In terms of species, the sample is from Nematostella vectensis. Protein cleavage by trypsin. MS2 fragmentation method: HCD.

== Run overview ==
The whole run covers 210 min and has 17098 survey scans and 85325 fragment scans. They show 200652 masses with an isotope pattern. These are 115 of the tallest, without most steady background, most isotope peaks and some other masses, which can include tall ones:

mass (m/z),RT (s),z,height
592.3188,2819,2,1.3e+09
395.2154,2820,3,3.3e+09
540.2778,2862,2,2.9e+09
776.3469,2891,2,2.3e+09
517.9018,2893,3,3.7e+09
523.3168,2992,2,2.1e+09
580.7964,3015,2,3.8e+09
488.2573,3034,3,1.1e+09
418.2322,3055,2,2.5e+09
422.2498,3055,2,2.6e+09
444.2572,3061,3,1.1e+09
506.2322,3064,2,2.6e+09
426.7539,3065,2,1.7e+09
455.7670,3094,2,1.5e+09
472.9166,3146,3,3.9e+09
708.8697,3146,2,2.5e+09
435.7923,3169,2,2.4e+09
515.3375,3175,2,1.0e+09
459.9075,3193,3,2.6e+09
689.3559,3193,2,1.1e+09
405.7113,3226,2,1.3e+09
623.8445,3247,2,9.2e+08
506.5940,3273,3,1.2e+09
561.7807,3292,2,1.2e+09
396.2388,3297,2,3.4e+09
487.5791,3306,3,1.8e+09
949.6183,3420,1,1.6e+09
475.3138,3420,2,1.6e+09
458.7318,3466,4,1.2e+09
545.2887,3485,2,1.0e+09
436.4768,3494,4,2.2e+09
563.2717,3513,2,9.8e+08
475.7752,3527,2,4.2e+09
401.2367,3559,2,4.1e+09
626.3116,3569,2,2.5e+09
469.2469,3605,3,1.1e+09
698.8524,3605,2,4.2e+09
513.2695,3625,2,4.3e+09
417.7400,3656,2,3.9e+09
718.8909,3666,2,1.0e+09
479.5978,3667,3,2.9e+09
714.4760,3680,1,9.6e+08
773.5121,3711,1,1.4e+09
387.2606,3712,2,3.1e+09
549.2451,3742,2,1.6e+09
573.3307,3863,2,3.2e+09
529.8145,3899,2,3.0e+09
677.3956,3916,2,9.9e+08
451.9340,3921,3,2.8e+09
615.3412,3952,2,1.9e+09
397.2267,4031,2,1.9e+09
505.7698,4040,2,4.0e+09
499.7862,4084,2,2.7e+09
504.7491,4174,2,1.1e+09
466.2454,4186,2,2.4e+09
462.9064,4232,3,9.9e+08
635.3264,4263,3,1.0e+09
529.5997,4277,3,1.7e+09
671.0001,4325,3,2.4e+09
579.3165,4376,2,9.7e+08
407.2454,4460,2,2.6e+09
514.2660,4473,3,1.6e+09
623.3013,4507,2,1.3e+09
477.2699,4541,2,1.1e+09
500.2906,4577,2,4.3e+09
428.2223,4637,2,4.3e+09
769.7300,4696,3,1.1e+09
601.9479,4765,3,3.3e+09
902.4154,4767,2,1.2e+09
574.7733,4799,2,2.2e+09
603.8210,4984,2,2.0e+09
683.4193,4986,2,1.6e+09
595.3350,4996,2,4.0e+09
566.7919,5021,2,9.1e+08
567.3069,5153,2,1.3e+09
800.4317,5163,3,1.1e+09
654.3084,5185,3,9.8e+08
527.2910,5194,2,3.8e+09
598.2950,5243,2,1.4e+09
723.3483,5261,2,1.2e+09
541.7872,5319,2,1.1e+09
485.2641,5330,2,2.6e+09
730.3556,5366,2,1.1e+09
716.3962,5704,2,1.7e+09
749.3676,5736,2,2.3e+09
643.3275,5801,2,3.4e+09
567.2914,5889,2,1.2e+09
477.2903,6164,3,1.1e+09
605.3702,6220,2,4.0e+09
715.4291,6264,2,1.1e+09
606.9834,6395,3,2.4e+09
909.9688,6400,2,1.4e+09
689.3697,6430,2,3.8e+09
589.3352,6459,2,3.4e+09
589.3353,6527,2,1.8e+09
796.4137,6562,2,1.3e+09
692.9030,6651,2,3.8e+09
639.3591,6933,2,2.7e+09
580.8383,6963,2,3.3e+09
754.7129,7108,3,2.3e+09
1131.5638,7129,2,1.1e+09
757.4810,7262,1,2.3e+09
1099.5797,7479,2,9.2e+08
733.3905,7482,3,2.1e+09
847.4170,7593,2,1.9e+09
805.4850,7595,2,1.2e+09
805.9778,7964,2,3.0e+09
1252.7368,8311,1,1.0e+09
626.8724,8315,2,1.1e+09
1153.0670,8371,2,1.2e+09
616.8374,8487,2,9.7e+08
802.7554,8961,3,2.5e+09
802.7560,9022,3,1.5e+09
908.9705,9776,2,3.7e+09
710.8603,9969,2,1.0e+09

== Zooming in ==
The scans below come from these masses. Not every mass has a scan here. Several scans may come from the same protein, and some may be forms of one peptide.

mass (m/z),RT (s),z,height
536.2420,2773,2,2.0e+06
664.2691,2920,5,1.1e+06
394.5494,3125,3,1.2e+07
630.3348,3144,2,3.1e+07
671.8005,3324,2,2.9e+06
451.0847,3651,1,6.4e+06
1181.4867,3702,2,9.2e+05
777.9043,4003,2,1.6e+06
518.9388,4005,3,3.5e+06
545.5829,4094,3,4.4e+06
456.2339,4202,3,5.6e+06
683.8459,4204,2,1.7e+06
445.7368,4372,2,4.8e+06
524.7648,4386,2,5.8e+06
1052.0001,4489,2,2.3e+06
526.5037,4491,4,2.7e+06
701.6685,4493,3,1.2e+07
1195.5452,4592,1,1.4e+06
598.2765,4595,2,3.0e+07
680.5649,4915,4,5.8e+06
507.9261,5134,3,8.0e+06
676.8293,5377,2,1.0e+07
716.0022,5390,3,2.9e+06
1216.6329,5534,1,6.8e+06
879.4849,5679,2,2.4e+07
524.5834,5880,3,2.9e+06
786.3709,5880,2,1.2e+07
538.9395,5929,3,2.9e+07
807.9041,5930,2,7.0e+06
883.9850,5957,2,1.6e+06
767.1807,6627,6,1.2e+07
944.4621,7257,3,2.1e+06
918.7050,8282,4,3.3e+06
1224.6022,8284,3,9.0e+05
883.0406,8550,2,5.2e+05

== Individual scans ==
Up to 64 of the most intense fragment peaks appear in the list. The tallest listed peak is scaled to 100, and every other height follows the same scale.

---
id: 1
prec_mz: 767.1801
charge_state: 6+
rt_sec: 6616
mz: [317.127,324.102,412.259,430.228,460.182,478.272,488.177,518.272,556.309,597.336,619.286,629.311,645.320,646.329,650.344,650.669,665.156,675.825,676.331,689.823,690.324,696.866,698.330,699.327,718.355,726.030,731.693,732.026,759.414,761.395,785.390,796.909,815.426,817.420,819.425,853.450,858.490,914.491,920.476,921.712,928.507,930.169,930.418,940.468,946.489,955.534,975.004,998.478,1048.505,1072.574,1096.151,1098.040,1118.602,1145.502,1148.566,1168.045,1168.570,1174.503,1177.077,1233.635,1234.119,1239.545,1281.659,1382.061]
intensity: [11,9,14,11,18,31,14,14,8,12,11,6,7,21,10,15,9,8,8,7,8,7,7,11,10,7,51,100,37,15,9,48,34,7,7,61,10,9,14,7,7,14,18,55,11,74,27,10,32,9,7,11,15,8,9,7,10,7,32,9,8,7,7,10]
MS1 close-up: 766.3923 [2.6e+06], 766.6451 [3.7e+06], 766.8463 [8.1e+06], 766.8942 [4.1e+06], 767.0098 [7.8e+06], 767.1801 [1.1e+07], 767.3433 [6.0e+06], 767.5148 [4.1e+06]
Rank 1: AINTGVC[+57.0215]YPTSFMGC[+57.0215]HAGDKESYDDFKDFYYPVIQAYHK with an M+3 precursor (highly likely)
What each peak is: 317.127 (internal-GVC[+57.0215]) | 478.272 (y8^2) | 518.272 (y4) | 556.309 (b6) | 629.311 (y5-NH3) | 645.320 (y15^3) | 646.329 (y5) | 698.330 (b7-H2O) | 759.414 (y6) | 858.490 (y7) | 955.534 (y8) | 1118.602 (y9) | 1239.545 (y31^3) | 1281.659 (y10)

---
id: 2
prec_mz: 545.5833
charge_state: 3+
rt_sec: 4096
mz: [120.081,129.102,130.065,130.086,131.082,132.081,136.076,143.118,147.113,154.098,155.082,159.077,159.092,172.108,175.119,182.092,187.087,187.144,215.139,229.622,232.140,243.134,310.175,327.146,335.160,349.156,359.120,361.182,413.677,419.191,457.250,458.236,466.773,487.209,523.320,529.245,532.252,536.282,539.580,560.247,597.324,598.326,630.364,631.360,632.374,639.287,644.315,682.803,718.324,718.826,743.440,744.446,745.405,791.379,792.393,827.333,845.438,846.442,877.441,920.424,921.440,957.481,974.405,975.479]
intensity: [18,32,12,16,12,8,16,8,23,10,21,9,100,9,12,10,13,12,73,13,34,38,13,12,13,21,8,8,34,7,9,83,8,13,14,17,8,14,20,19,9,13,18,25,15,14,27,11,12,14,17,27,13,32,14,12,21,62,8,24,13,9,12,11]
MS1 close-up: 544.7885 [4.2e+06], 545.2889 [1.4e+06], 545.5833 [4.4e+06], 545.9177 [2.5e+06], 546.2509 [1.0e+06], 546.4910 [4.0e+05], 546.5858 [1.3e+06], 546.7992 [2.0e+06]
Rank 1: QAASGYHEFWPEGR (almost certain)
What each peak is: 120.081 (F immonium) | 131.082 (internal-AS-CO) | 136.076 (Y immonium) | 159.077 (internal-AS) | 159.092 (W immonium) | 172.108 (a2) | 175.119 (y1) | 182.092 (b2-H2O) | 229.622 (y4^2) | 232.140 (y2) | 349.156 (b7-H2O^2) | 361.182 (y3) | 413.677 (b8-H2O^2) | 458.236 (y4) | 487.209 (b9-H2O^2) | 529.245 (y8^2) | 539.580 (precursor-H2O^3) | 560.247 (b6-H2O) | 639.287 (y10^2) | 644.315 (y5) | 682.803 (y11^2) | 718.324 (y12^2) | 718.826 (y12^2 iso1) | 791.379 (y6) | 827.333 (b8-NH3) | 920.424 (y7) | 974.405 (b9-NH3)

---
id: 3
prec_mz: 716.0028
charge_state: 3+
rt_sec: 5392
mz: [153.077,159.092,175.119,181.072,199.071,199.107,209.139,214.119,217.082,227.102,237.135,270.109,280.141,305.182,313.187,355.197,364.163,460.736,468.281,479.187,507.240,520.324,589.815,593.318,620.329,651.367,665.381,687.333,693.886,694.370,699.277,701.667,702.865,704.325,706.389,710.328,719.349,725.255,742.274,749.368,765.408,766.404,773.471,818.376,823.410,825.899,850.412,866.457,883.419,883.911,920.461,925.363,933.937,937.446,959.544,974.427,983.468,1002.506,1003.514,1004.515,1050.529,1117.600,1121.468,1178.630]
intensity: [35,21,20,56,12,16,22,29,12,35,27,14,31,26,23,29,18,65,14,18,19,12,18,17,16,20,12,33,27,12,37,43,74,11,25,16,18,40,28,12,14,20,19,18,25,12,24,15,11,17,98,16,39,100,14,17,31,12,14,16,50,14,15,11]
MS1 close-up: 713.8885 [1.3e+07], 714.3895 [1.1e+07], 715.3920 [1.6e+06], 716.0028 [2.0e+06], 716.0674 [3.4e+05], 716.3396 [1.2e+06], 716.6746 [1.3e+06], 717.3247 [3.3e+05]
Rank 1: [+43.0058]-HVTDMDPEKISTELSDSAK (highly likely)
What each peak is: 153.077 (a1) | 181.072 (b1) | 280.141 (b2) | 305.182 (y3) | 355.197 (internal-PEK) | 468.281 (internal-PEKI) | 507.240 (y5) | 589.815 (y11^2) | 620.329 (y6) | 702.865 (y13^2) | 710.328 (precursor-NH3^3) | 742.274 (b6) | 749.368 (y7) | 825.899 (y15^2) | 850.412 (y8) | 883.419 (y16^2) | 933.937 (y17^2) | 937.446 (y9) | 983.468 (y18^2) | 1050.529 (y10) | 1178.630 (y11)

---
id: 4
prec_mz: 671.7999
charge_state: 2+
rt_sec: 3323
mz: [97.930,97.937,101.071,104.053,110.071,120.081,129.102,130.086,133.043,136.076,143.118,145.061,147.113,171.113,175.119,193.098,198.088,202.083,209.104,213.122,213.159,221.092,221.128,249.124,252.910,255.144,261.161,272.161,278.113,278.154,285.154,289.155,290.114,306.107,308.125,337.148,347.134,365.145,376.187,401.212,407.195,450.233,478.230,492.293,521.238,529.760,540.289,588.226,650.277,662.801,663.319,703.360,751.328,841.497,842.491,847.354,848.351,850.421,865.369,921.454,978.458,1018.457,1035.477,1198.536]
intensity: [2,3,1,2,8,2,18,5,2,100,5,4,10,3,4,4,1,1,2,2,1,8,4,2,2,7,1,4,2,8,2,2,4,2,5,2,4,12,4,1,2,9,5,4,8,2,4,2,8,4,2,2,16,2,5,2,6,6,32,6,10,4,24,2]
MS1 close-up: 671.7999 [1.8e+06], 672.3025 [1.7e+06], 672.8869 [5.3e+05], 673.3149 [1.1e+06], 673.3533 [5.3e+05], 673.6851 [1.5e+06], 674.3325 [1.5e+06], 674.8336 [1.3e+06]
Rank 1: SGYGLNTENEMK (almost certain)
What each peak is: 104.053 (M immonium) | 129.102 (y1-H2O) | 130.086 (y1-NH3) | 136.076 (Y immonium) | 143.118 (internal-GL-CO) | 145.061 (b2) | 147.113 (y1) | 171.113 (internal-GL) | 193.098 (internal-GY-CO) | 221.092 (internal-GY) | 278.113 (internal-GYG) | 278.154 (y2) | 285.154 (internal-GLN) | 290.114 (b3-H2O) | 308.125 (b3) | 337.148 (a4) | 347.134 (b4-H2O) | 365.145 (b4) | 407.195 (y3) | 450.233 (a5) | 478.230 (b5) | 521.238 (y4) | 650.277 (y5) | 662.801 (precursor-H2O^2) | 751.328 (y6) | 847.354 (y7-H2O) | 848.351 (y7-NH3) | 865.369 (y7) | 978.458 (y8) | 1018.457 (y9-NH3) | 1035.477 (y9) | 1198.536 (y10)

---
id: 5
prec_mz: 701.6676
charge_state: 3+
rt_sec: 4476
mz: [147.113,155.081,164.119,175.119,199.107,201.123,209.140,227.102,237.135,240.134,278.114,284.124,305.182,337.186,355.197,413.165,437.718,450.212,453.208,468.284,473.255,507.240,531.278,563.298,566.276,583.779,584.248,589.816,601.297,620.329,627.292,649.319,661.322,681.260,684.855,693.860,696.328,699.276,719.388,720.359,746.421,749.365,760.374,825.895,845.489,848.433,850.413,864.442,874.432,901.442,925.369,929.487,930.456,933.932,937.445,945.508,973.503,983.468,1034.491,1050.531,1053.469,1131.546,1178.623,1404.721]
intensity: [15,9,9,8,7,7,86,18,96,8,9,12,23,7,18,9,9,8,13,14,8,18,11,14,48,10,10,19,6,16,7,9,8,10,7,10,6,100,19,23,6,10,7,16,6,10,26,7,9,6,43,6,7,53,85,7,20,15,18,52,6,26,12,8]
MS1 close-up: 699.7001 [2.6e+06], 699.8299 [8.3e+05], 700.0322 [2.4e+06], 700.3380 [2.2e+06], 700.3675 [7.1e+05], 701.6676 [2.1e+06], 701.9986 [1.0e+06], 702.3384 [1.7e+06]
Against scan 3, this peptide measures about 43.01 Da lighter. Recurring here: that scan's y8, y9, y10, y11, y11^2, y15^2, y17^2 and y18^2. Moved by the same mass: that scan's b2 to 237.135, b6 to 699.276.
Rank 1: HVTDMDPEKISTELSDSAK (almost certain)
What each peak is: 147.113 (y1) | 199.107 (internal-PE-CO) | 201.123 (y2-NH3) | 209.140 (a2) | 227.102 (internal-PE) | 237.135 (b2) | 305.182 (y3) | 337.186 (internal-PEK-H2O) | 355.197 (internal-PEK) | 453.208 (b4) | 468.284 (internal-PEKI) | 507.240 (y5) | 583.779 (b10^2) | 584.248 (b5) | 589.816 (y11^2) | 620.329 (y6) | 627.292 (b11^2) | 681.260 (b6-H2O) | 693.860 (y13-H2O^2) | 699.276 (b6) | 749.365 (y7) | 760.374 (y14^2) | 825.895 (y15^2) | 850.413 (y8) | 925.369 (b8) | 933.932 (y17^2) | 937.445 (y9) | 983.468 (y18^2) | 1050.531 (y10) | 1053.469 (b9) | 1178.623 (y11) | 1404.721 (y13)

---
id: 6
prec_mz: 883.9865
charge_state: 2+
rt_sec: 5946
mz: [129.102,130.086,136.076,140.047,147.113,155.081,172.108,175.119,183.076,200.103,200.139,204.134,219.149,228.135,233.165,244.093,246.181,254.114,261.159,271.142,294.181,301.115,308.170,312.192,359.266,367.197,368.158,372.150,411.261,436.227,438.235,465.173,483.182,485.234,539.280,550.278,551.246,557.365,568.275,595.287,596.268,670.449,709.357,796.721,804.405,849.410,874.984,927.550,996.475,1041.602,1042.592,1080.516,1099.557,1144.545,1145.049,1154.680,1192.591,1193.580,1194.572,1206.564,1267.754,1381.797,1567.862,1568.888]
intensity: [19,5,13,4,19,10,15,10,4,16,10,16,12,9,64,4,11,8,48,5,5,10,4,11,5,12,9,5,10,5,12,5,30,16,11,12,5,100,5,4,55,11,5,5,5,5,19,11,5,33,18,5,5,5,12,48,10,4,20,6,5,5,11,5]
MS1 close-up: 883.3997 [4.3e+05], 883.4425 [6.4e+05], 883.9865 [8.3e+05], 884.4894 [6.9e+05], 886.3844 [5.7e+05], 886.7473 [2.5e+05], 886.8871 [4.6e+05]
Rank 1: QAADNIINEQIPTLVK (almost certain)
What each peak is: 129.102 (y1-H2O) | 130.086 (y1-NH3) | 147.113 (y1) | 172.108 (a2) | 183.076 (b2-NH3) | 200.103 (b2) | 200.139 (internal-NI-CO) | 228.135 (internal-NI) | 244.093 (internal-NE) | 246.181 (y2) | 254.114 (b3-NH3) | 271.142 (b3) | 294.181 (internal-IPT-H2O) | 301.115 (internal-ADN) | 312.192 (internal-IPT) | 359.266 (y3) | 368.158 (b4-H2O) | 372.150 (internal-NEQ) | 411.261 (internal-PTLV) | 483.182 (b5-NH3) | 485.234 (internal-INEQ) | 557.365 (y5) | 595.287 (b6-H2O) | 596.268 (b6-NH3) | 670.449 (y6) | 709.357 (b7-NH3) | 874.984 (precursor-H2O^2) | 927.550 (y8) | 1041.602 (y9) | 1154.680 (y10) | 1192.591 (b11-H2O) | 1193.580 (b11-NH3) | 1267.754 (y11) | 1381.797 (y12) | 1567.862 (y14)

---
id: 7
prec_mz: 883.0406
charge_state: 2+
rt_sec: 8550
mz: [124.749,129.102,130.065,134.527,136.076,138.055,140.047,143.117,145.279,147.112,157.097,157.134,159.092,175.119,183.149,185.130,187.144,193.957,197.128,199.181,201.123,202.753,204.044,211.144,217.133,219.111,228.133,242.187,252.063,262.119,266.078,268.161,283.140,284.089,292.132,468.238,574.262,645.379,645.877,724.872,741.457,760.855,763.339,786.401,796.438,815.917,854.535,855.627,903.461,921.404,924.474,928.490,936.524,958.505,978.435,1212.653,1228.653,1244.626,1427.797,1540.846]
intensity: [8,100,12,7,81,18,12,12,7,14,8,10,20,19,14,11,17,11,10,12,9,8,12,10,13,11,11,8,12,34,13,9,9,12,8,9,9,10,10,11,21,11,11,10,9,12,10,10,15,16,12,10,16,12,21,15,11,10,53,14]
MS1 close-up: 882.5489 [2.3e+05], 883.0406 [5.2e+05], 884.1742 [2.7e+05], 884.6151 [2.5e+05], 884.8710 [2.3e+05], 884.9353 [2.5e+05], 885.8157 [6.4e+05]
Rank 1: unidentified

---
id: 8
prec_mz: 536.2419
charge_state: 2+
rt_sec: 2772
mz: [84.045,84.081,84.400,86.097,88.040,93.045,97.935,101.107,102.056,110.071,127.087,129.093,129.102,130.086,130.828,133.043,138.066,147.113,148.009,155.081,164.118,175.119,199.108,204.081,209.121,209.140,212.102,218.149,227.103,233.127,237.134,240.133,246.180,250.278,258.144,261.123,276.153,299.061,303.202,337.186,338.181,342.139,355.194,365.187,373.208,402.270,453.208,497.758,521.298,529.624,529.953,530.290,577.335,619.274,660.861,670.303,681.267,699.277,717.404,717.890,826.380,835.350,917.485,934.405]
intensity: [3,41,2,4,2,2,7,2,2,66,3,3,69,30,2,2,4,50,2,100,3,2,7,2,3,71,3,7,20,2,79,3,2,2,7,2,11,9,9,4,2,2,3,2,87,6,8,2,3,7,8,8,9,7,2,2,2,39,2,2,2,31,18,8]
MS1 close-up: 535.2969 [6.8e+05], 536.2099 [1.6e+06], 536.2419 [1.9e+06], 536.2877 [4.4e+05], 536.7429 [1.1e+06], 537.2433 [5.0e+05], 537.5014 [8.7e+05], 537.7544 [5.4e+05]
Against scan 5, the neutral mass is about 1031.51 Da lighter. Shared peaks include that scan's b2, b4, b6 and y1. Shifted by that mass: that scan's y13 to 373.208 (y3 here).
Rank 1: HVTDMDPEK (almost certain)
What each peak is: 84.045 (E-H2O immonium) | 84.081 (K-NH3 immonium) | 88.040 (D immonium) | 101.107 (K immonium) | 102.056 (E immonium) | 110.071 (H immonium) | 129.102 (y1-H2O) | 130.086 (y1-NH3) | 147.113 (y1) | 199.108 (internal-PE-CO) | 209.140 (a2) | 227.103 (internal-PE) | 237.134 (b2) | 258.144 (y2-H2O) | 276.153 (y2) | 338.181 (b3) | 355.194 (y3-H2O) | 373.208 (y3) | 453.208 (b4) | 619.274 (y5) | 681.267 (b6-H2O) | 699.277 (b6) | 835.350 (y7)

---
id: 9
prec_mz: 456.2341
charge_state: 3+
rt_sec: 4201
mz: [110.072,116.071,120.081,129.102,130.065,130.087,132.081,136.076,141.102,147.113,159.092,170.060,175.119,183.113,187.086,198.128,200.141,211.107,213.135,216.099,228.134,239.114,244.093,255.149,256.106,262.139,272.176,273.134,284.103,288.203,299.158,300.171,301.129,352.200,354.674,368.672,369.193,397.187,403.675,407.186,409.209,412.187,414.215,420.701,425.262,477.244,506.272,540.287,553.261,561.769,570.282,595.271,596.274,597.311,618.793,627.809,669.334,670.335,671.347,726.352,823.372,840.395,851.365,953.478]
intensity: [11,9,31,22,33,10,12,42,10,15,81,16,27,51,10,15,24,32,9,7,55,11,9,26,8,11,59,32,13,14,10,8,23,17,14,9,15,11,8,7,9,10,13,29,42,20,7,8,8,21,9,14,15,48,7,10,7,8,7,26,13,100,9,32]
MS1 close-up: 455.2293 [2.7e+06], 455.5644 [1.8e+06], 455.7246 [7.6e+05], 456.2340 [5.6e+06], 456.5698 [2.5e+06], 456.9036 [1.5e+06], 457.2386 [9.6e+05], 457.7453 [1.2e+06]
Rank 1: LNWINEGDHLR (almost certain)
What each peak is: 110.072 (H immonium) | 159.092 (W immonium) | 175.119 (y1) | 200.141 (a2) | 211.107 (b2-NH3) | 213.135 (y3^2) | 216.099 (internal-NE-CO) | 228.134 (b2) | 244.093 (internal-NE) | 272.176 (internal-WI-CO) | 273.134 (internal-NW-CO) | 288.203 (y2) | 299.158 (y5^2) | 300.171 (internal-WI) | 301.129 (internal-NW) | 354.674 (y6-H2O^2) | 397.187 (b3-NH3) | 412.187 (y7-NH3^2) | 414.215 (b3) | 420.701 (y7^2) | 425.262 (y3) | 477.244 (y8^2) | 540.287 (y4) | 561.769 (y9-NH3^2) | 570.282 (y9^2) | 597.311 (y5) | 618.793 (y10-NH3^2) | 726.352 (y6) | 823.372 (y7-NH3) | 840.395 (y7) | 953.478 (y8)

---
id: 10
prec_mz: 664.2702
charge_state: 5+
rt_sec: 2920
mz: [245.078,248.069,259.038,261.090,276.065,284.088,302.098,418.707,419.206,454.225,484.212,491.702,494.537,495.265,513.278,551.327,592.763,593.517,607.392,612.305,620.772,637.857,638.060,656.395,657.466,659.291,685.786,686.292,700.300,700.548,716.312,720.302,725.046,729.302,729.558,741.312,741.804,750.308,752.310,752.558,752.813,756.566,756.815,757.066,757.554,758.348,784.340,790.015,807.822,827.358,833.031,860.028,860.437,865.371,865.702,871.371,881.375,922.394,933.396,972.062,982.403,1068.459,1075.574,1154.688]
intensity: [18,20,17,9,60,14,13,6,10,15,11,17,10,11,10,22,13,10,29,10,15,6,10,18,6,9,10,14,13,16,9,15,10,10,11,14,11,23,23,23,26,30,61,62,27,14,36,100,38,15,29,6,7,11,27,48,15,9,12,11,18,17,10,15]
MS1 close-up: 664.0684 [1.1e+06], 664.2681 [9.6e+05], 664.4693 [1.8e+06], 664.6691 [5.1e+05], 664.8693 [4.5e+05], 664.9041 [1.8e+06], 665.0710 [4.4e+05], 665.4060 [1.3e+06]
Rank 1: DC[+57.0215]QDGEDEPLRC[+57.0215]NIDEC[+57.0215]KDHNGHC[+57.0215]SQK with an M+1 precursor (highly likely)
What each peak is: 248.069 (a2) | 276.065 (b2) | 284.088 (internal-DGE-H2O) | 302.098 (internal-DGE) | 484.212 (y8^2) | 659.291 (y5) | 685.786 (y11^2) | 686.292 (y11^2 iso1) | 716.312 (y6) | 750.308 (y12^2) | 790.015 (y19^3) | 807.822 (y13^2) | 833.031 (y20^3) | 871.371 (y21^3) | 933.396 (y23^3)

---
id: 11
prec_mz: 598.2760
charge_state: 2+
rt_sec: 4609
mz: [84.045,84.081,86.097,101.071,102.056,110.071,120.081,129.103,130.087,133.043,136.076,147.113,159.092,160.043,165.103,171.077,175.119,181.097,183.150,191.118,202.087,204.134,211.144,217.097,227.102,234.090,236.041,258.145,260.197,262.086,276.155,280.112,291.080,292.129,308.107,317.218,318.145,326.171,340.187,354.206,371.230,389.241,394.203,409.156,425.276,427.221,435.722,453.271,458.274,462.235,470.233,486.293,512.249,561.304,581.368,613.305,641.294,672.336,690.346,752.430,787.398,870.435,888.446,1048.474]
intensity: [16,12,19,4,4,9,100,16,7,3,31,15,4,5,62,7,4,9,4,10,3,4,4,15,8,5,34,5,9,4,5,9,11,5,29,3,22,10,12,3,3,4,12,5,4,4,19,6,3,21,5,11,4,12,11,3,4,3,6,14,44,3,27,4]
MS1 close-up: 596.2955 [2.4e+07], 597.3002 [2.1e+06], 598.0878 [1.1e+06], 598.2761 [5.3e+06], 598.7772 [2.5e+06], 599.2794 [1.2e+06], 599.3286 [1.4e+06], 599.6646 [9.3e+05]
Rank 1: FC[+57.0215]TPEVWEK (almost certain)
What each peak is: 84.045 (E-H2O immonium) | 84.081 (K-NH3 immonium) | 102.056 (E immonium) | 120.081 (F immonium) | 129.103 (y1-H2O) | 130.087 (y1-NH3) | 133.043 (C(cam) immonium) | 147.113 (y1) | 159.092 (W immonium) | 227.102 (internal-PE) | 234.090 (internal-C[+57.0215]T-CO) | 258.145 (y2-H2O) | 262.086 (internal-C[+57.0215]T) | 276.155 (y2) | 280.112 (a2) | 308.107 (b2) | 326.171 (internal-PEV) | 394.203 (y6^2) | 409.156 (b3) | 427.221 (internal-TPEV) | 435.722 (y7-H2O^2) | 462.235 (y3) | 512.249 (internal-PEVW) | 561.304 (y4) | 641.294 (internal-PEVWE) | 672.336 (y5-H2O) | 690.346 (y5) | 787.398 (y6) | 870.435 (y7-H2O) | 888.446 (y7) | 1048.474 (y8)

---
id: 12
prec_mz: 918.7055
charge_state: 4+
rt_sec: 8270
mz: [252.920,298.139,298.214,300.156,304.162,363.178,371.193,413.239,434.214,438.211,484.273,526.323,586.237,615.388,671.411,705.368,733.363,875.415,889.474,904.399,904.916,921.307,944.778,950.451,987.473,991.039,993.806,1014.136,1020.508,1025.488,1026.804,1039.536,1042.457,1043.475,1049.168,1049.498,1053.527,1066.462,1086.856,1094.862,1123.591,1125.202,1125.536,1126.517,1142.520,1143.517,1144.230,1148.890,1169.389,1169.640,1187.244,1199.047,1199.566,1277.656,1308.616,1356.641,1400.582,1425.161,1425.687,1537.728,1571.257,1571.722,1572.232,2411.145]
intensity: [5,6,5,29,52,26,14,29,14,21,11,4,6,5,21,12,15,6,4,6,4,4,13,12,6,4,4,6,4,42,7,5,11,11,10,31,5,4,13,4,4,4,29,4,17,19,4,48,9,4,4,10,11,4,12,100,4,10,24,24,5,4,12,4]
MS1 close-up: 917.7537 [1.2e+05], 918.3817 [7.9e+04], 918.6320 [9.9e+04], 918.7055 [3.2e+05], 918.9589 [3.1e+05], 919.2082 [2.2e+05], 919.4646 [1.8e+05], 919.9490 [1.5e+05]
Rank 1: LIADIAPQHPFAITVFENYLYYTDWNRDER with an M+1 precursor (highly likely)
What each peak is: 298.214 (b3) | 300.156 (internal-IAD) | 304.162 (y2) | 363.178 (internal-PQH) | 371.193 (internal-ADIA) | 413.239 (b4) | 434.214 (internal-APQH) | 438.211 (y6^2) | 526.323 (b5) | 875.415 (y6) | 904.399 (y13^2) | 950.451 (y22^3) | 1025.488 (y24^3) | 1042.457 (y15^2) | 1049.168 (y25^3) | 1049.498 (y25^3 iso1) | 1086.856 (y26^3) | 1125.202 (y27^3) | 1125.536 (y27^3 iso1) | 1142.520 (y17^2) | 1148.890 (y28^3) | 1199.047 (y18^2) | 1356.641 (y21^2) | 1400.582 (y10-NH3) | 1425.161 (y22^2) | 1537.728 (y24^2)

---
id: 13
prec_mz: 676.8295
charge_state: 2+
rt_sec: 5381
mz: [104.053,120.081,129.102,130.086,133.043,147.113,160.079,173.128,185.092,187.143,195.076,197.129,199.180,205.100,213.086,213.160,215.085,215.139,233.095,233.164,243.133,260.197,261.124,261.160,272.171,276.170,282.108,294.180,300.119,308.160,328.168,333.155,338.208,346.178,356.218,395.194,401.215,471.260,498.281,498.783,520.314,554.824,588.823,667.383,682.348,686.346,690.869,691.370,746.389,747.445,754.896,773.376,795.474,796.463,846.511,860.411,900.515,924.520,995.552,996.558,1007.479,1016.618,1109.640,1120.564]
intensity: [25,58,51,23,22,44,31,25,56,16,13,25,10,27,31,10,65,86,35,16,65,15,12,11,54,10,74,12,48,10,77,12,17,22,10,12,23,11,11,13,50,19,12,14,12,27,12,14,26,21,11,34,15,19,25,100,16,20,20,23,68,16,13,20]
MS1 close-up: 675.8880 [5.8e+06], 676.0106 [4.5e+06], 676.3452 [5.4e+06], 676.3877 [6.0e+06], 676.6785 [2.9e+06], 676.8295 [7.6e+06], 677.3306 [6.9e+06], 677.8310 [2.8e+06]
Rank 1: MTLFSSGLDEPR (almost certain)
What each peak is: 104.053 (M immonium) | 120.081 (F immonium) | 205.100 (a2) | 215.085 (b2-H2O) | 233.095 (b2) | 272.171 (y2) | 328.168 (b3-H2O) | 346.178 (b3) | 401.215 (y3) | 686.346 (y6) | 773.376 (y7) | 860.411 (y8) | 1007.479 (y9) | 1120.564 (y10)

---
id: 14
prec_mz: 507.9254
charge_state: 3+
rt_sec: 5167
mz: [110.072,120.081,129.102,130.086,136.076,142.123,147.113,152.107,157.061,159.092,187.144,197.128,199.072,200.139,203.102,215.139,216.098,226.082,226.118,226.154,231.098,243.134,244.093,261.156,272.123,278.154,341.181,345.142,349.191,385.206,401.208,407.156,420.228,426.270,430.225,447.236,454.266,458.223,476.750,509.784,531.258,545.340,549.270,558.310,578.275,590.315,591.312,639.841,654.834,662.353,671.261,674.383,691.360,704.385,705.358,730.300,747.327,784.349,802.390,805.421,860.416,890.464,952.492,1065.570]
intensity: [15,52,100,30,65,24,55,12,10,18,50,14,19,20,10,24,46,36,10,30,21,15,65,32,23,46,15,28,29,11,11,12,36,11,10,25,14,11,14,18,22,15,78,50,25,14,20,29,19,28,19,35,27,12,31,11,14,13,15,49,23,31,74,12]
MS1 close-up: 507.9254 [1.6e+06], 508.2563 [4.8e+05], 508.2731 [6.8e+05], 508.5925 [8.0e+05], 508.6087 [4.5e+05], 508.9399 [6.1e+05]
Rank 1: NEYPKDIIEAAMK (almost certain)
What each peak is: 129.102 (y1-H2O) | 130.086 (y1-NH3) | 136.076 (Y immonium) | 147.113 (y1) | 215.139 (internal-IE-CO) | 216.098 (a2) | 226.082 (b2-H2O) | 226.154 (internal-PK) | 243.134 (internal-IE) | 244.093 (b2) | 272.123 (internal-EAA) | 278.154 (y2) | 341.181 (internal-PKD) | 349.191 (y3) | 385.206 (internal-IEAA) | 407.156 (b3) | 420.228 (y4) | 454.266 (internal-PKDI) | 509.784 (y9^2) | 531.258 (y5-H2O) | 549.270 (y5) | 558.310 (y10^2) | 639.841 (y11^2) | 662.353 (y6) | 730.300 (b6-NH3) | 747.327 (b6) | 860.416 (b7) | 890.464 (y8)

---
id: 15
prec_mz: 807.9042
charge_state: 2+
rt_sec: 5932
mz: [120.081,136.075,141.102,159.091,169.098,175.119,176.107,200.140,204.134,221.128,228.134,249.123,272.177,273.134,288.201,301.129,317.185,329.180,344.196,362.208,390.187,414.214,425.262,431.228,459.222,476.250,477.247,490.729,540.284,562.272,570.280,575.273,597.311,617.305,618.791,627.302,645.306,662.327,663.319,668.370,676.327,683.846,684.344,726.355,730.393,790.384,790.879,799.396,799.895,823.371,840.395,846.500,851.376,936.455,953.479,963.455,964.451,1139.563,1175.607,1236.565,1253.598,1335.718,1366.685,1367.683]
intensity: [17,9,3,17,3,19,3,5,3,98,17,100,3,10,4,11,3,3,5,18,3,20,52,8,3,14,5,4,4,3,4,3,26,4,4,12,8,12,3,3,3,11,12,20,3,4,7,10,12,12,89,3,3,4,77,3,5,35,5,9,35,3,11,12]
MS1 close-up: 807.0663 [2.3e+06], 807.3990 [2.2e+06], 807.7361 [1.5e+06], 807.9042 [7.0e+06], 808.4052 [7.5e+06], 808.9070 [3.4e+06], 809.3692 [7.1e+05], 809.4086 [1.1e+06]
Compared with scan 9, this peptide measures about 248.11 Da heavier. The peaks in common include that scan's y3, y4, y5, y6, y7, y8, y8^2 and y9^2. Shifted by that mass: that scan's b2 to 476.250 (b4 here), b3 to 662.327 (b5 here).
Rank 1: TFLNWINEGDHLR (almost certain)
What each peak is: 120.081 (F immonium) | 159.091 (W immonium) | 175.119 (y1) | 200.140 (internal-LN-CO) | 221.128 (a2) | 228.134 (internal-LN) | 249.123 (b2) | 273.134 (internal-NW-CO) | 288.201 (y2) | 301.129 (internal-NW) | 344.196 (b3-H2O) | 362.208 (b3) | 414.214 (internal-LNW) | 425.262 (y3) | 459.222 (b4-NH3) | 476.250 (b4) | 477.247 (y8^2) | 540.284 (y4) | 570.280 (y9^2) | 597.311 (y5) | 618.791 (y10-NH3^2) | 627.302 (y10^2) | 645.306 (b5-NH3) | 662.327 (b5) | 683.846 (y11^2) | 684.344 (y11^2 iso1) | 726.355 (y6) | 799.396 (precursor-NH3^2) | 799.895 (precursor-NH3^2 iso1) | 823.371 (y7-NH3) | 840.395 (y7) | 936.455 (y8-NH3) | 953.479 (y8) | 1139.563 (y9) | 1236.565 (y10-NH3) | 1253.598 (y10) | 1366.685 (y11) | 1367.683 (y11 iso1)

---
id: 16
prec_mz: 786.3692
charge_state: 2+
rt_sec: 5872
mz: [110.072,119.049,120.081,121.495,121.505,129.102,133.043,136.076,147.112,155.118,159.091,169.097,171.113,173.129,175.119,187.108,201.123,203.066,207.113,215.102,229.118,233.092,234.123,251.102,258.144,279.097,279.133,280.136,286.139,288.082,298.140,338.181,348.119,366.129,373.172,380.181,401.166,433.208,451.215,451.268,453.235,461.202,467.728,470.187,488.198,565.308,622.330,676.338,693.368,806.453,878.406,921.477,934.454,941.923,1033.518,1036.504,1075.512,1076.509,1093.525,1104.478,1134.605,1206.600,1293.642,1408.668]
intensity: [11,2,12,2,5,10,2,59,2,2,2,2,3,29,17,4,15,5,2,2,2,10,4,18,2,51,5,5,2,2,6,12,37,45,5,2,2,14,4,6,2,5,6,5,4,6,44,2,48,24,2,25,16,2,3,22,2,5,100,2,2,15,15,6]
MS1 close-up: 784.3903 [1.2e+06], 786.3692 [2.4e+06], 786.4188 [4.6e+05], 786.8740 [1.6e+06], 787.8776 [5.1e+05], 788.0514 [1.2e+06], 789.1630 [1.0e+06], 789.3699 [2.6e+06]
Rank 1: YDSLGDDLAGNLYR (almost certain)
What each peak is: 136.076 (Y immonium) | 171.113 (internal-LG) | 173.129 (internal-SL-CO) | 175.119 (y1) | 201.123 (internal-SL) | 203.066 (internal-DS) | 229.118 (internal-DL) | 251.102 (a2) | 258.144 (internal-SLG) | 279.097 (b2) | 286.139 (internal-LGD) | 288.082 (internal-GDD) | 338.181 (y2) | 348.119 (b3-H2O) | 366.129 (b3) | 373.172 (internal-DSLG) | 401.166 (internal-LGDD) | 451.268 (y3) | 461.202 (b4-H2O) | 565.308 (y4) | 622.330 (y5) | 676.338 (y6-NH3) | 693.368 (y6) | 806.453 (y7) | 921.477 (y8) | 1036.504 (y9) | 1075.512 (y10-H2O) | 1076.509 (y10-NH3) | 1093.525 (y10) | 1206.600 (y11) | 1293.642 (y12) | 1408.668 (y13)

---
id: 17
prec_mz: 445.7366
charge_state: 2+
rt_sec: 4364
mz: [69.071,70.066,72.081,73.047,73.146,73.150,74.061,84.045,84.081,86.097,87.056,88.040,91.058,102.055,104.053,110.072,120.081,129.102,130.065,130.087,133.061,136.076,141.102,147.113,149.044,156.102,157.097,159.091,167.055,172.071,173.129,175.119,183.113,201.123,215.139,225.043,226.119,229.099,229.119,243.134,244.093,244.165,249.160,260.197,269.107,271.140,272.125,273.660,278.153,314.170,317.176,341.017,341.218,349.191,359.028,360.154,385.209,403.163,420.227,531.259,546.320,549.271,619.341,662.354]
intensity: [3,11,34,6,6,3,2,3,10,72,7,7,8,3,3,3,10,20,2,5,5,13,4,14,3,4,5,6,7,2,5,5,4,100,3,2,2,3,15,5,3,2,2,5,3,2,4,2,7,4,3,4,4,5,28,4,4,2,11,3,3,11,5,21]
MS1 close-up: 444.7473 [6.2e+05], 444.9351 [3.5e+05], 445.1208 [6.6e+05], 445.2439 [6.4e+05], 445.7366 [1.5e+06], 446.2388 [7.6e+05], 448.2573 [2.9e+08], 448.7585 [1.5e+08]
Relative to scan 14, the neutral mass is about 631.30 Da lighter. Recurring here: that scan's y1, y2, y3, y4, y5 and y6. Moved by the same mass: scan 14's b7 to 229.119 (b2 here).
Rank 1: DIIEAAMK (almost certain)
What each peak is: 84.045 (E-H2O immonium) | 84.081 (K-NH3 immonium) | 86.097 (L/I immonium) | 88.040 (a1) | 102.055 (E immonium) | 104.053 (M immonium) | 129.102 (y1-H2O) | 130.087 (y1-NH3) | 147.113 (y1) | 201.123 (a2) | 215.139 (internal-IE-CO) | 229.119 (b2) | 243.134 (internal-IE) | 272.125 (internal-EAA) | 278.153 (y2) | 314.170 (internal-IEA) | 349.191 (y3) | 385.209 (internal-IEAA) | 403.163 (internal-EAAM) | 420.227 (y4) | 531.259 (y5-H2O) | 549.271 (y5) | 662.354 (y6)

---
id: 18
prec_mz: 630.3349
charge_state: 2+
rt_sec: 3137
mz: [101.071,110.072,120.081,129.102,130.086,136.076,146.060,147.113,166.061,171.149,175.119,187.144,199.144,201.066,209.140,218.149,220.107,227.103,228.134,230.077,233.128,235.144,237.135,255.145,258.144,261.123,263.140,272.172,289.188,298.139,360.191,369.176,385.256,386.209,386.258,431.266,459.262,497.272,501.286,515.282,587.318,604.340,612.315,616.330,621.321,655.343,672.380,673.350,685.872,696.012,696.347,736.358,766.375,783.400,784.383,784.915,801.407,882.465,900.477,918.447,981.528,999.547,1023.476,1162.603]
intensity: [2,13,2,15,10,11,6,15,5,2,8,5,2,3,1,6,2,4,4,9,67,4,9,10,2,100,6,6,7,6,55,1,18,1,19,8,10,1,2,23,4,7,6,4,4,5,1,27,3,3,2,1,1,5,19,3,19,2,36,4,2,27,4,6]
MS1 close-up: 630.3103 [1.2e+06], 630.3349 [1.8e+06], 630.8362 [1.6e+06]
Rank 1: PYVVQGTPEAAK (almost certain)
What each peak is: 101.071 (Q immonium) | 129.102 (y1-H2O) | 130.086 (y1-NH3) | 136.076 (Y immonium) | 147.113 (y1) | 171.149 (internal-VV-CO) | 199.144 (internal-VV) | 218.149 (y2) | 227.103 (internal-PE) | 228.134 (internal-VQ) | 233.128 (a2) | 235.144 (internal-YV-CO) | 261.123 (b2) | 263.140 (internal-YV) | 289.188 (y3) | 298.139 (internal-PEA) | 360.191 (b3) | 369.176 (internal-PEAA) | 431.266 (a4) | 459.262 (b4) | 497.272 (y5-H2O) | 515.282 (y5) | 587.318 (b5) | 616.330 (y6) | 655.343 (y7-H2O) | 673.350 (y7) | 783.400 (y8-H2O) | 784.383 (y8-NH3) | 801.407 (y8) | 882.465 (y9-H2O) | 900.477 (y9) | 981.528 (y10-H2O) | 999.547 (y10) | 1162.603 (y11)

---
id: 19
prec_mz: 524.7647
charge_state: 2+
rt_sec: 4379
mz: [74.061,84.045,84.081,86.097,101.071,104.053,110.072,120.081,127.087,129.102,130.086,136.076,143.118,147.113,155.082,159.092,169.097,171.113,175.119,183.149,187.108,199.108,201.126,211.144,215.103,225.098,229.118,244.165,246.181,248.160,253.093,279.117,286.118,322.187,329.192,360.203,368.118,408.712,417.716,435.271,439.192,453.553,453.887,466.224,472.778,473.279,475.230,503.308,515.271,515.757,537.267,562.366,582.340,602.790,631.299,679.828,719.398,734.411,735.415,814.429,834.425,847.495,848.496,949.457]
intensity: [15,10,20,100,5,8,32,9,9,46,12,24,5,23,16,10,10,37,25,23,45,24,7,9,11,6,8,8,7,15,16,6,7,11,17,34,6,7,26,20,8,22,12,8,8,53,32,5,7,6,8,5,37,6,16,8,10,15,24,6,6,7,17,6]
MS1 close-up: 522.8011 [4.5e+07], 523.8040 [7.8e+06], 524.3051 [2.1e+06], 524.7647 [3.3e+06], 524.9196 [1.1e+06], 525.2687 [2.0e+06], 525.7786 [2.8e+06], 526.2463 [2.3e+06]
Rank 1: VDDHFLFR (almost certain)
What each peak is: 86.097 (L/I immonium) | 110.072 (H immonium) | 120.081 (F immonium) | 175.119 (y1) | 187.108 (a2) | 215.103 (b2) | 322.187 (y2) | 360.203 (y5^2) | 368.118 (internal-DDH) | 408.712 (y6-H2O^2) | 417.716 (y6^2) | 435.271 (y3) | 466.224 (y7-H2O^2) | 475.230 (y7^2) | 515.757 (precursor-H2O^2) | 582.340 (y4) | 719.398 (y5) | 834.425 (y6) | 949.457 (y7)

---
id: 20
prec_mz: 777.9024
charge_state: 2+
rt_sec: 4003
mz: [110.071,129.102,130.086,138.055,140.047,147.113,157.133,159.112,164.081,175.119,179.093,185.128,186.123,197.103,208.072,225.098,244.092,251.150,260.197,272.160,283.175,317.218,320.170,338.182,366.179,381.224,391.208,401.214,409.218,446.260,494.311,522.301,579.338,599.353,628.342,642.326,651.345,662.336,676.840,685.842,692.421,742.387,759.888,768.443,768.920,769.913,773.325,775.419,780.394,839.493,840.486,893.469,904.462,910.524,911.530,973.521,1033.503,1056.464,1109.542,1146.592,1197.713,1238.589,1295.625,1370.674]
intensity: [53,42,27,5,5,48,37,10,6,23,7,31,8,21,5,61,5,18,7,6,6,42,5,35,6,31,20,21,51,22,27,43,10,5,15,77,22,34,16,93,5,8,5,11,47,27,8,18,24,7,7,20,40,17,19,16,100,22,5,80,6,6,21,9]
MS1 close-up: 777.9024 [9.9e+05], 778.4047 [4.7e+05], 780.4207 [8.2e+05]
Rank 1: AISHLEEISEEGIK (almost certain)
What each peak is: 110.071 (H immonium) | 129.102 (y1-H2O) | 130.086 (y1-NH3) | 147.113 (y1) | 157.133 (a2) | 185.128 (b2) | 197.103 (internal-SH-CO) | 225.098 (internal-SH) | 251.150 (internal-HL) | 260.197 (y2) | 272.160 (b3) | 317.218 (y3) | 320.170 (internal-ISH-H2O) | 338.182 (internal-ISH) | 381.224 (a4) | 391.208 (b4-H2O) | 409.218 (b4) | 446.260 (y4) | 494.311 (a5) | 522.301 (b5) | 642.326 (y11^2) | 651.345 (b6) | 662.336 (y6) | 676.840 (y12-H2O^2) | 685.842 (y12^2) | 742.387 (y13^2) | 775.419 (y7) | 780.394 (b7) | 893.469 (b8) | 904.462 (y8) | 1033.503 (y9) | 1109.542 (b10) | 1146.592 (y10) | 1238.589 (b11) | 1370.674 (y12)

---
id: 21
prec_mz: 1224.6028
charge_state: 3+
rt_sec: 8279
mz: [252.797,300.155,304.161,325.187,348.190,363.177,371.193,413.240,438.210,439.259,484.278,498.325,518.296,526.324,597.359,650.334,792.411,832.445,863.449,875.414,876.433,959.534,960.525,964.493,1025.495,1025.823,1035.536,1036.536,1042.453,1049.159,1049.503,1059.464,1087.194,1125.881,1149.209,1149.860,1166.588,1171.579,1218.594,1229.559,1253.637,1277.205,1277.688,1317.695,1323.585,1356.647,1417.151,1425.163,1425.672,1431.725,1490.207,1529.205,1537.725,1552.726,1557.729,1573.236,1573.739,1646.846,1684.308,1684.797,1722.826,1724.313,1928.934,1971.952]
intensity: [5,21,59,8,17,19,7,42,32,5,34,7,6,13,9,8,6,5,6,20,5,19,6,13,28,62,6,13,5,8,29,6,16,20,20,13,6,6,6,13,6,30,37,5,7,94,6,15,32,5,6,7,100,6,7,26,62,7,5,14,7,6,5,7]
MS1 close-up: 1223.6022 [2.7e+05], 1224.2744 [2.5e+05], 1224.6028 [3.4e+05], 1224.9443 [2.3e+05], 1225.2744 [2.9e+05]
Rank 1: LIADIAPQHPFAITVFENYLYYTDWNRDER with an M+1 precursor (highly likely)
What each peak is: 300.155 (internal-IAD) | 304.161 (y2) | 348.190 (internal-TVF) | 363.177 (internal-PQH) | 371.193 (internal-ADIA) | 413.240 (b4) | 438.210 (y6^2) | 498.325 (a5) | 526.324 (b5) | 597.359 (b6) | 875.414 (y6) | 959.534 (b9) | 1042.453 (y15^2) | 1218.594 (precursor-NH3^3) | 1356.647 (y21^2) | 1425.163 (y22^2) | 1425.672 (y22^2 iso1) | 1529.205 (y24-NH3^2) | 1537.725 (y24^2) | 1573.236 (y25^2) | 1573.739 (y25^2 iso1) | 1684.308 (b28^2) | 1684.797 (b28^2 iso1) | 1722.826 (y28^2)

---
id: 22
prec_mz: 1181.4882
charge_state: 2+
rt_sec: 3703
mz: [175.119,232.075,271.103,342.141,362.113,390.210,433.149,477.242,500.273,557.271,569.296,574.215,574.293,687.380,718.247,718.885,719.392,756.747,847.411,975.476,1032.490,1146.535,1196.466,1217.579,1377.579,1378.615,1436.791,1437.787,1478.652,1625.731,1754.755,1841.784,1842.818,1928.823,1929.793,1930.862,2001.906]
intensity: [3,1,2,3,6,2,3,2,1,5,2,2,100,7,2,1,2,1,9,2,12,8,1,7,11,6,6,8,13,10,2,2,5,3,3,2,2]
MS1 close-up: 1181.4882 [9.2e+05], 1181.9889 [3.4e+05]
Rank 1: SNC[+57.0215]ASSEFTC[+57.0215]ANGQC[+57.0215]IPSSQR with an M+1 precursor (almost certain)
What each peak is: 175.119 (y1) | 232.075 (internal-C[+57.0215]A) | 362.113 (b3) | 390.210 (y3) | 433.149 (b4) | 477.242 (y4) | 557.271 (y5-NH3) | 574.293 (y5) | 687.380 (y6) | 718.247 (b7-H2O) | 847.411 (y7) | 975.476 (y8) | 1032.490 (y9) | 1146.535 (y10) | 1217.579 (y11) | 1478.652 (y13) | 1625.731 (y14) | 1754.755 (y15) | 1841.784 (y16) | 1928.823 (y17)

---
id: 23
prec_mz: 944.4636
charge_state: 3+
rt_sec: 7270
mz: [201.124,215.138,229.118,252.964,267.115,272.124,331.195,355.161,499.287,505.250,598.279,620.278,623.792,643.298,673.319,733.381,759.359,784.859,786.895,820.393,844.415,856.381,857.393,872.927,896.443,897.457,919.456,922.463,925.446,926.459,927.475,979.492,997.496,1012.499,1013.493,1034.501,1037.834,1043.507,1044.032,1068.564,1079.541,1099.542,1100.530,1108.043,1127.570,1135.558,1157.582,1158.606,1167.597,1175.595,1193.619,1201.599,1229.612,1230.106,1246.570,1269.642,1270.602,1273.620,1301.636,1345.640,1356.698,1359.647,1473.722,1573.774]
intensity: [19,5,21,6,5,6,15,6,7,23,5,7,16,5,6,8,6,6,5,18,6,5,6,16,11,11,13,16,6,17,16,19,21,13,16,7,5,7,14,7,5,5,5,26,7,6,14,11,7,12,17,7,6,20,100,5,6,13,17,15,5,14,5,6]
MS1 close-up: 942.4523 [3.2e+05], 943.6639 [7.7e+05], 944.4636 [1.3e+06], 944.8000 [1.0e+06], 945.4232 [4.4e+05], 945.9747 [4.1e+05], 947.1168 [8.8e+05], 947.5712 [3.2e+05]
Rank 1: LDGSGSVEEIVGDVKVPDDVTVDWSGR with an M+1 precursor (almost certain)
What each peak is: 201.124 (a2) | 229.118 (b2) | 272.124 (internal-VGD) | 355.161 (b4-H2O) | 505.250 (y4) | 598.279 (b7-H2O) | 620.278 (y5) | 623.792 (y11^2) | 673.319 (y12^2) | 786.895 (y14^2) | 820.393 (y7) | 844.415 (y15^2) | 856.381 (b9-H2O) | 872.927 (y16^2) | 919.456 (y8) | 922.463 (y17^2) | 997.496 (b20-NH3^2) | 1034.501 (y9) | 1099.542 (y20-NH3^2) | 1108.043 (y20^2) | 1157.582 (y21^2) | 1229.612 (y23^2) | 1230.106 (y23^2 iso1) | 1246.570 (y11) | 1301.636 (y25^2) | 1345.640 (y12) | 1473.722 (y13)

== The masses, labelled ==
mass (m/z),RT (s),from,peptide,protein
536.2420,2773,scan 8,HVTDMDPEK,Arginine kinase 1 (A7RER2)
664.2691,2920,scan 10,DC[+57.0215]QDGEDEPLRC[+57.0215]NIDEC[+57.0215]KDHNGHC[+57.0215]SQK with an M+1 precursor,EGF-like domain-containing protein (A7RXU8)
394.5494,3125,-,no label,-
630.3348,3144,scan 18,PYVVQGTPEAAK,Arginine kinase 1 (A7RER2)
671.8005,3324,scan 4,SGYGLNTENEMK,amdhd1
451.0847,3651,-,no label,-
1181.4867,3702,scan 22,SNC[+57.0215]ASSEFTC[+57.0215]ANGQC[+57.0215]IPSSQR with an M+1 precursor,EGF-like domain-containing protein (A7RXU8)
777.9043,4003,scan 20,AISHLEEISEEGIK,amdhd1
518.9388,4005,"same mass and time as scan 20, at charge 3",AISHLEEISEEGIK,amdhd1
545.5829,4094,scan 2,QAASGYHEFWPEGR,Arginine kinase 1 (A7RER2)
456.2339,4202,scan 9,LNWINEGDHLR,Arginine kinase 1 (A7RER2)
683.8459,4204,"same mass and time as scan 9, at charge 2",LNWINEGDHLR,Arginine kinase 1 (A7RER2)
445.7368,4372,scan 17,DIIEAAMK,Arginine kinase 1 (A7RER2)
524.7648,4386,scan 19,VDDHFLFR,Arginine kinase 1 (A7RER2)
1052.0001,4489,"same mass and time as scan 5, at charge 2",HVTDMDPEKISTELSDSAK,Arginine kinase 1 (A7RER2)
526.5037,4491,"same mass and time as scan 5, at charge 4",HVTDMDPEKISTELSDSAK,Arginine kinase 1 (A7RER2)
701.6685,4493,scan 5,HVTDMDPEKISTELSDSAK,Arginine kinase 1 (A7RER2)
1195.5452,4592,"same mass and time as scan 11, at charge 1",FC[+57.0215]TPEVWEK,Arginine kinase 1 (A7RER2)
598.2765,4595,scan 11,FC[+57.0215]TPEVWEK,Arginine kinase 1 (A7RER2)
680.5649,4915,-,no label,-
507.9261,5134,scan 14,NEYPKDIIEAAMK,Arginine kinase 1 (A7RER2)
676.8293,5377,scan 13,MTLFSSGLDEPR,EGF-like domain-containing protein (A7RXU8)
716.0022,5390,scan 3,[+43.0058]-HVTDMDPEKISTELSDSAK,Arginine kinase 1 (A7RER2)
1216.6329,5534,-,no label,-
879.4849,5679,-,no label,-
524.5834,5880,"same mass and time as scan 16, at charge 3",YDSLGDDLAGNLYR,Arginine kinase 1 (A7RER2)
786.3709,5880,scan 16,YDSLGDDLAGNLYR,Arginine kinase 1 (A7RER2)
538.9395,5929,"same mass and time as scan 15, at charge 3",TFLNWINEGDHLR,Arginine kinase 1 (A7RER2)
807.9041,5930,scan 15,TFLNWINEGDHLR,Arginine kinase 1 (A7RER2)
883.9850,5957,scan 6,QAADNIINEQIPTLVK,amdhd1
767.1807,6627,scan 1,AINTGVC[+57.0215]YPTSFMGC[+57.0215]HAGDKESYDDFKDFYYPVIQAYHK with an M+3 precursor,Arginine kinase 1 (A7RER2)
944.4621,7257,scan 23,LDGSGSVEEIVGDVKVPDDVTVDWSGR with an M+1 precursor,EGF-like domain-containing protein (A7RXU8)
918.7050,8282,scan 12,LIADIAPQHPFAITVFENYLYYTDWNRDER with an M+1 precursor,EGF-like domain-containing protein (A7RXU8)
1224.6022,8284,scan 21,LIADIAPQHPFAITVFENYLYYTDWNRDER with an M+1 precursor,EGF-like domain-containing protein (A7RXU8)
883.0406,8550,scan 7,no label,-

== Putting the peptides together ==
- Scans 1, 2, 3, 5, 8, 9, 11, 14, 15, 16, 17, 18 and 19: 12 peptides of Arginine kinase 1 (NEMVEDRAFT_v1g79604, A7RER2). These scans cover residues 2-13, 29-41, 51-59, 76-114, 123-141, 180-193, 206-213, 219-232 and 241-253 of its 396 residues.
- Scans 4, 6 and 20: 3 peptides of Probable imidazolonepropionase (amdhd1, A7RX26). These scans cover residues 159-170, 204-219 and 282-295 of its 429 residues.
- Scans 10, 12, 13, 21, 22 and 23: 5 peptides of EGF-like domain-containing protein (NEMVEDRAFT_v1g60176, A7RXU8). These scans cover residues 244-264, 311-337, 465-491, 514-525 and 604-633 of its 711 residues.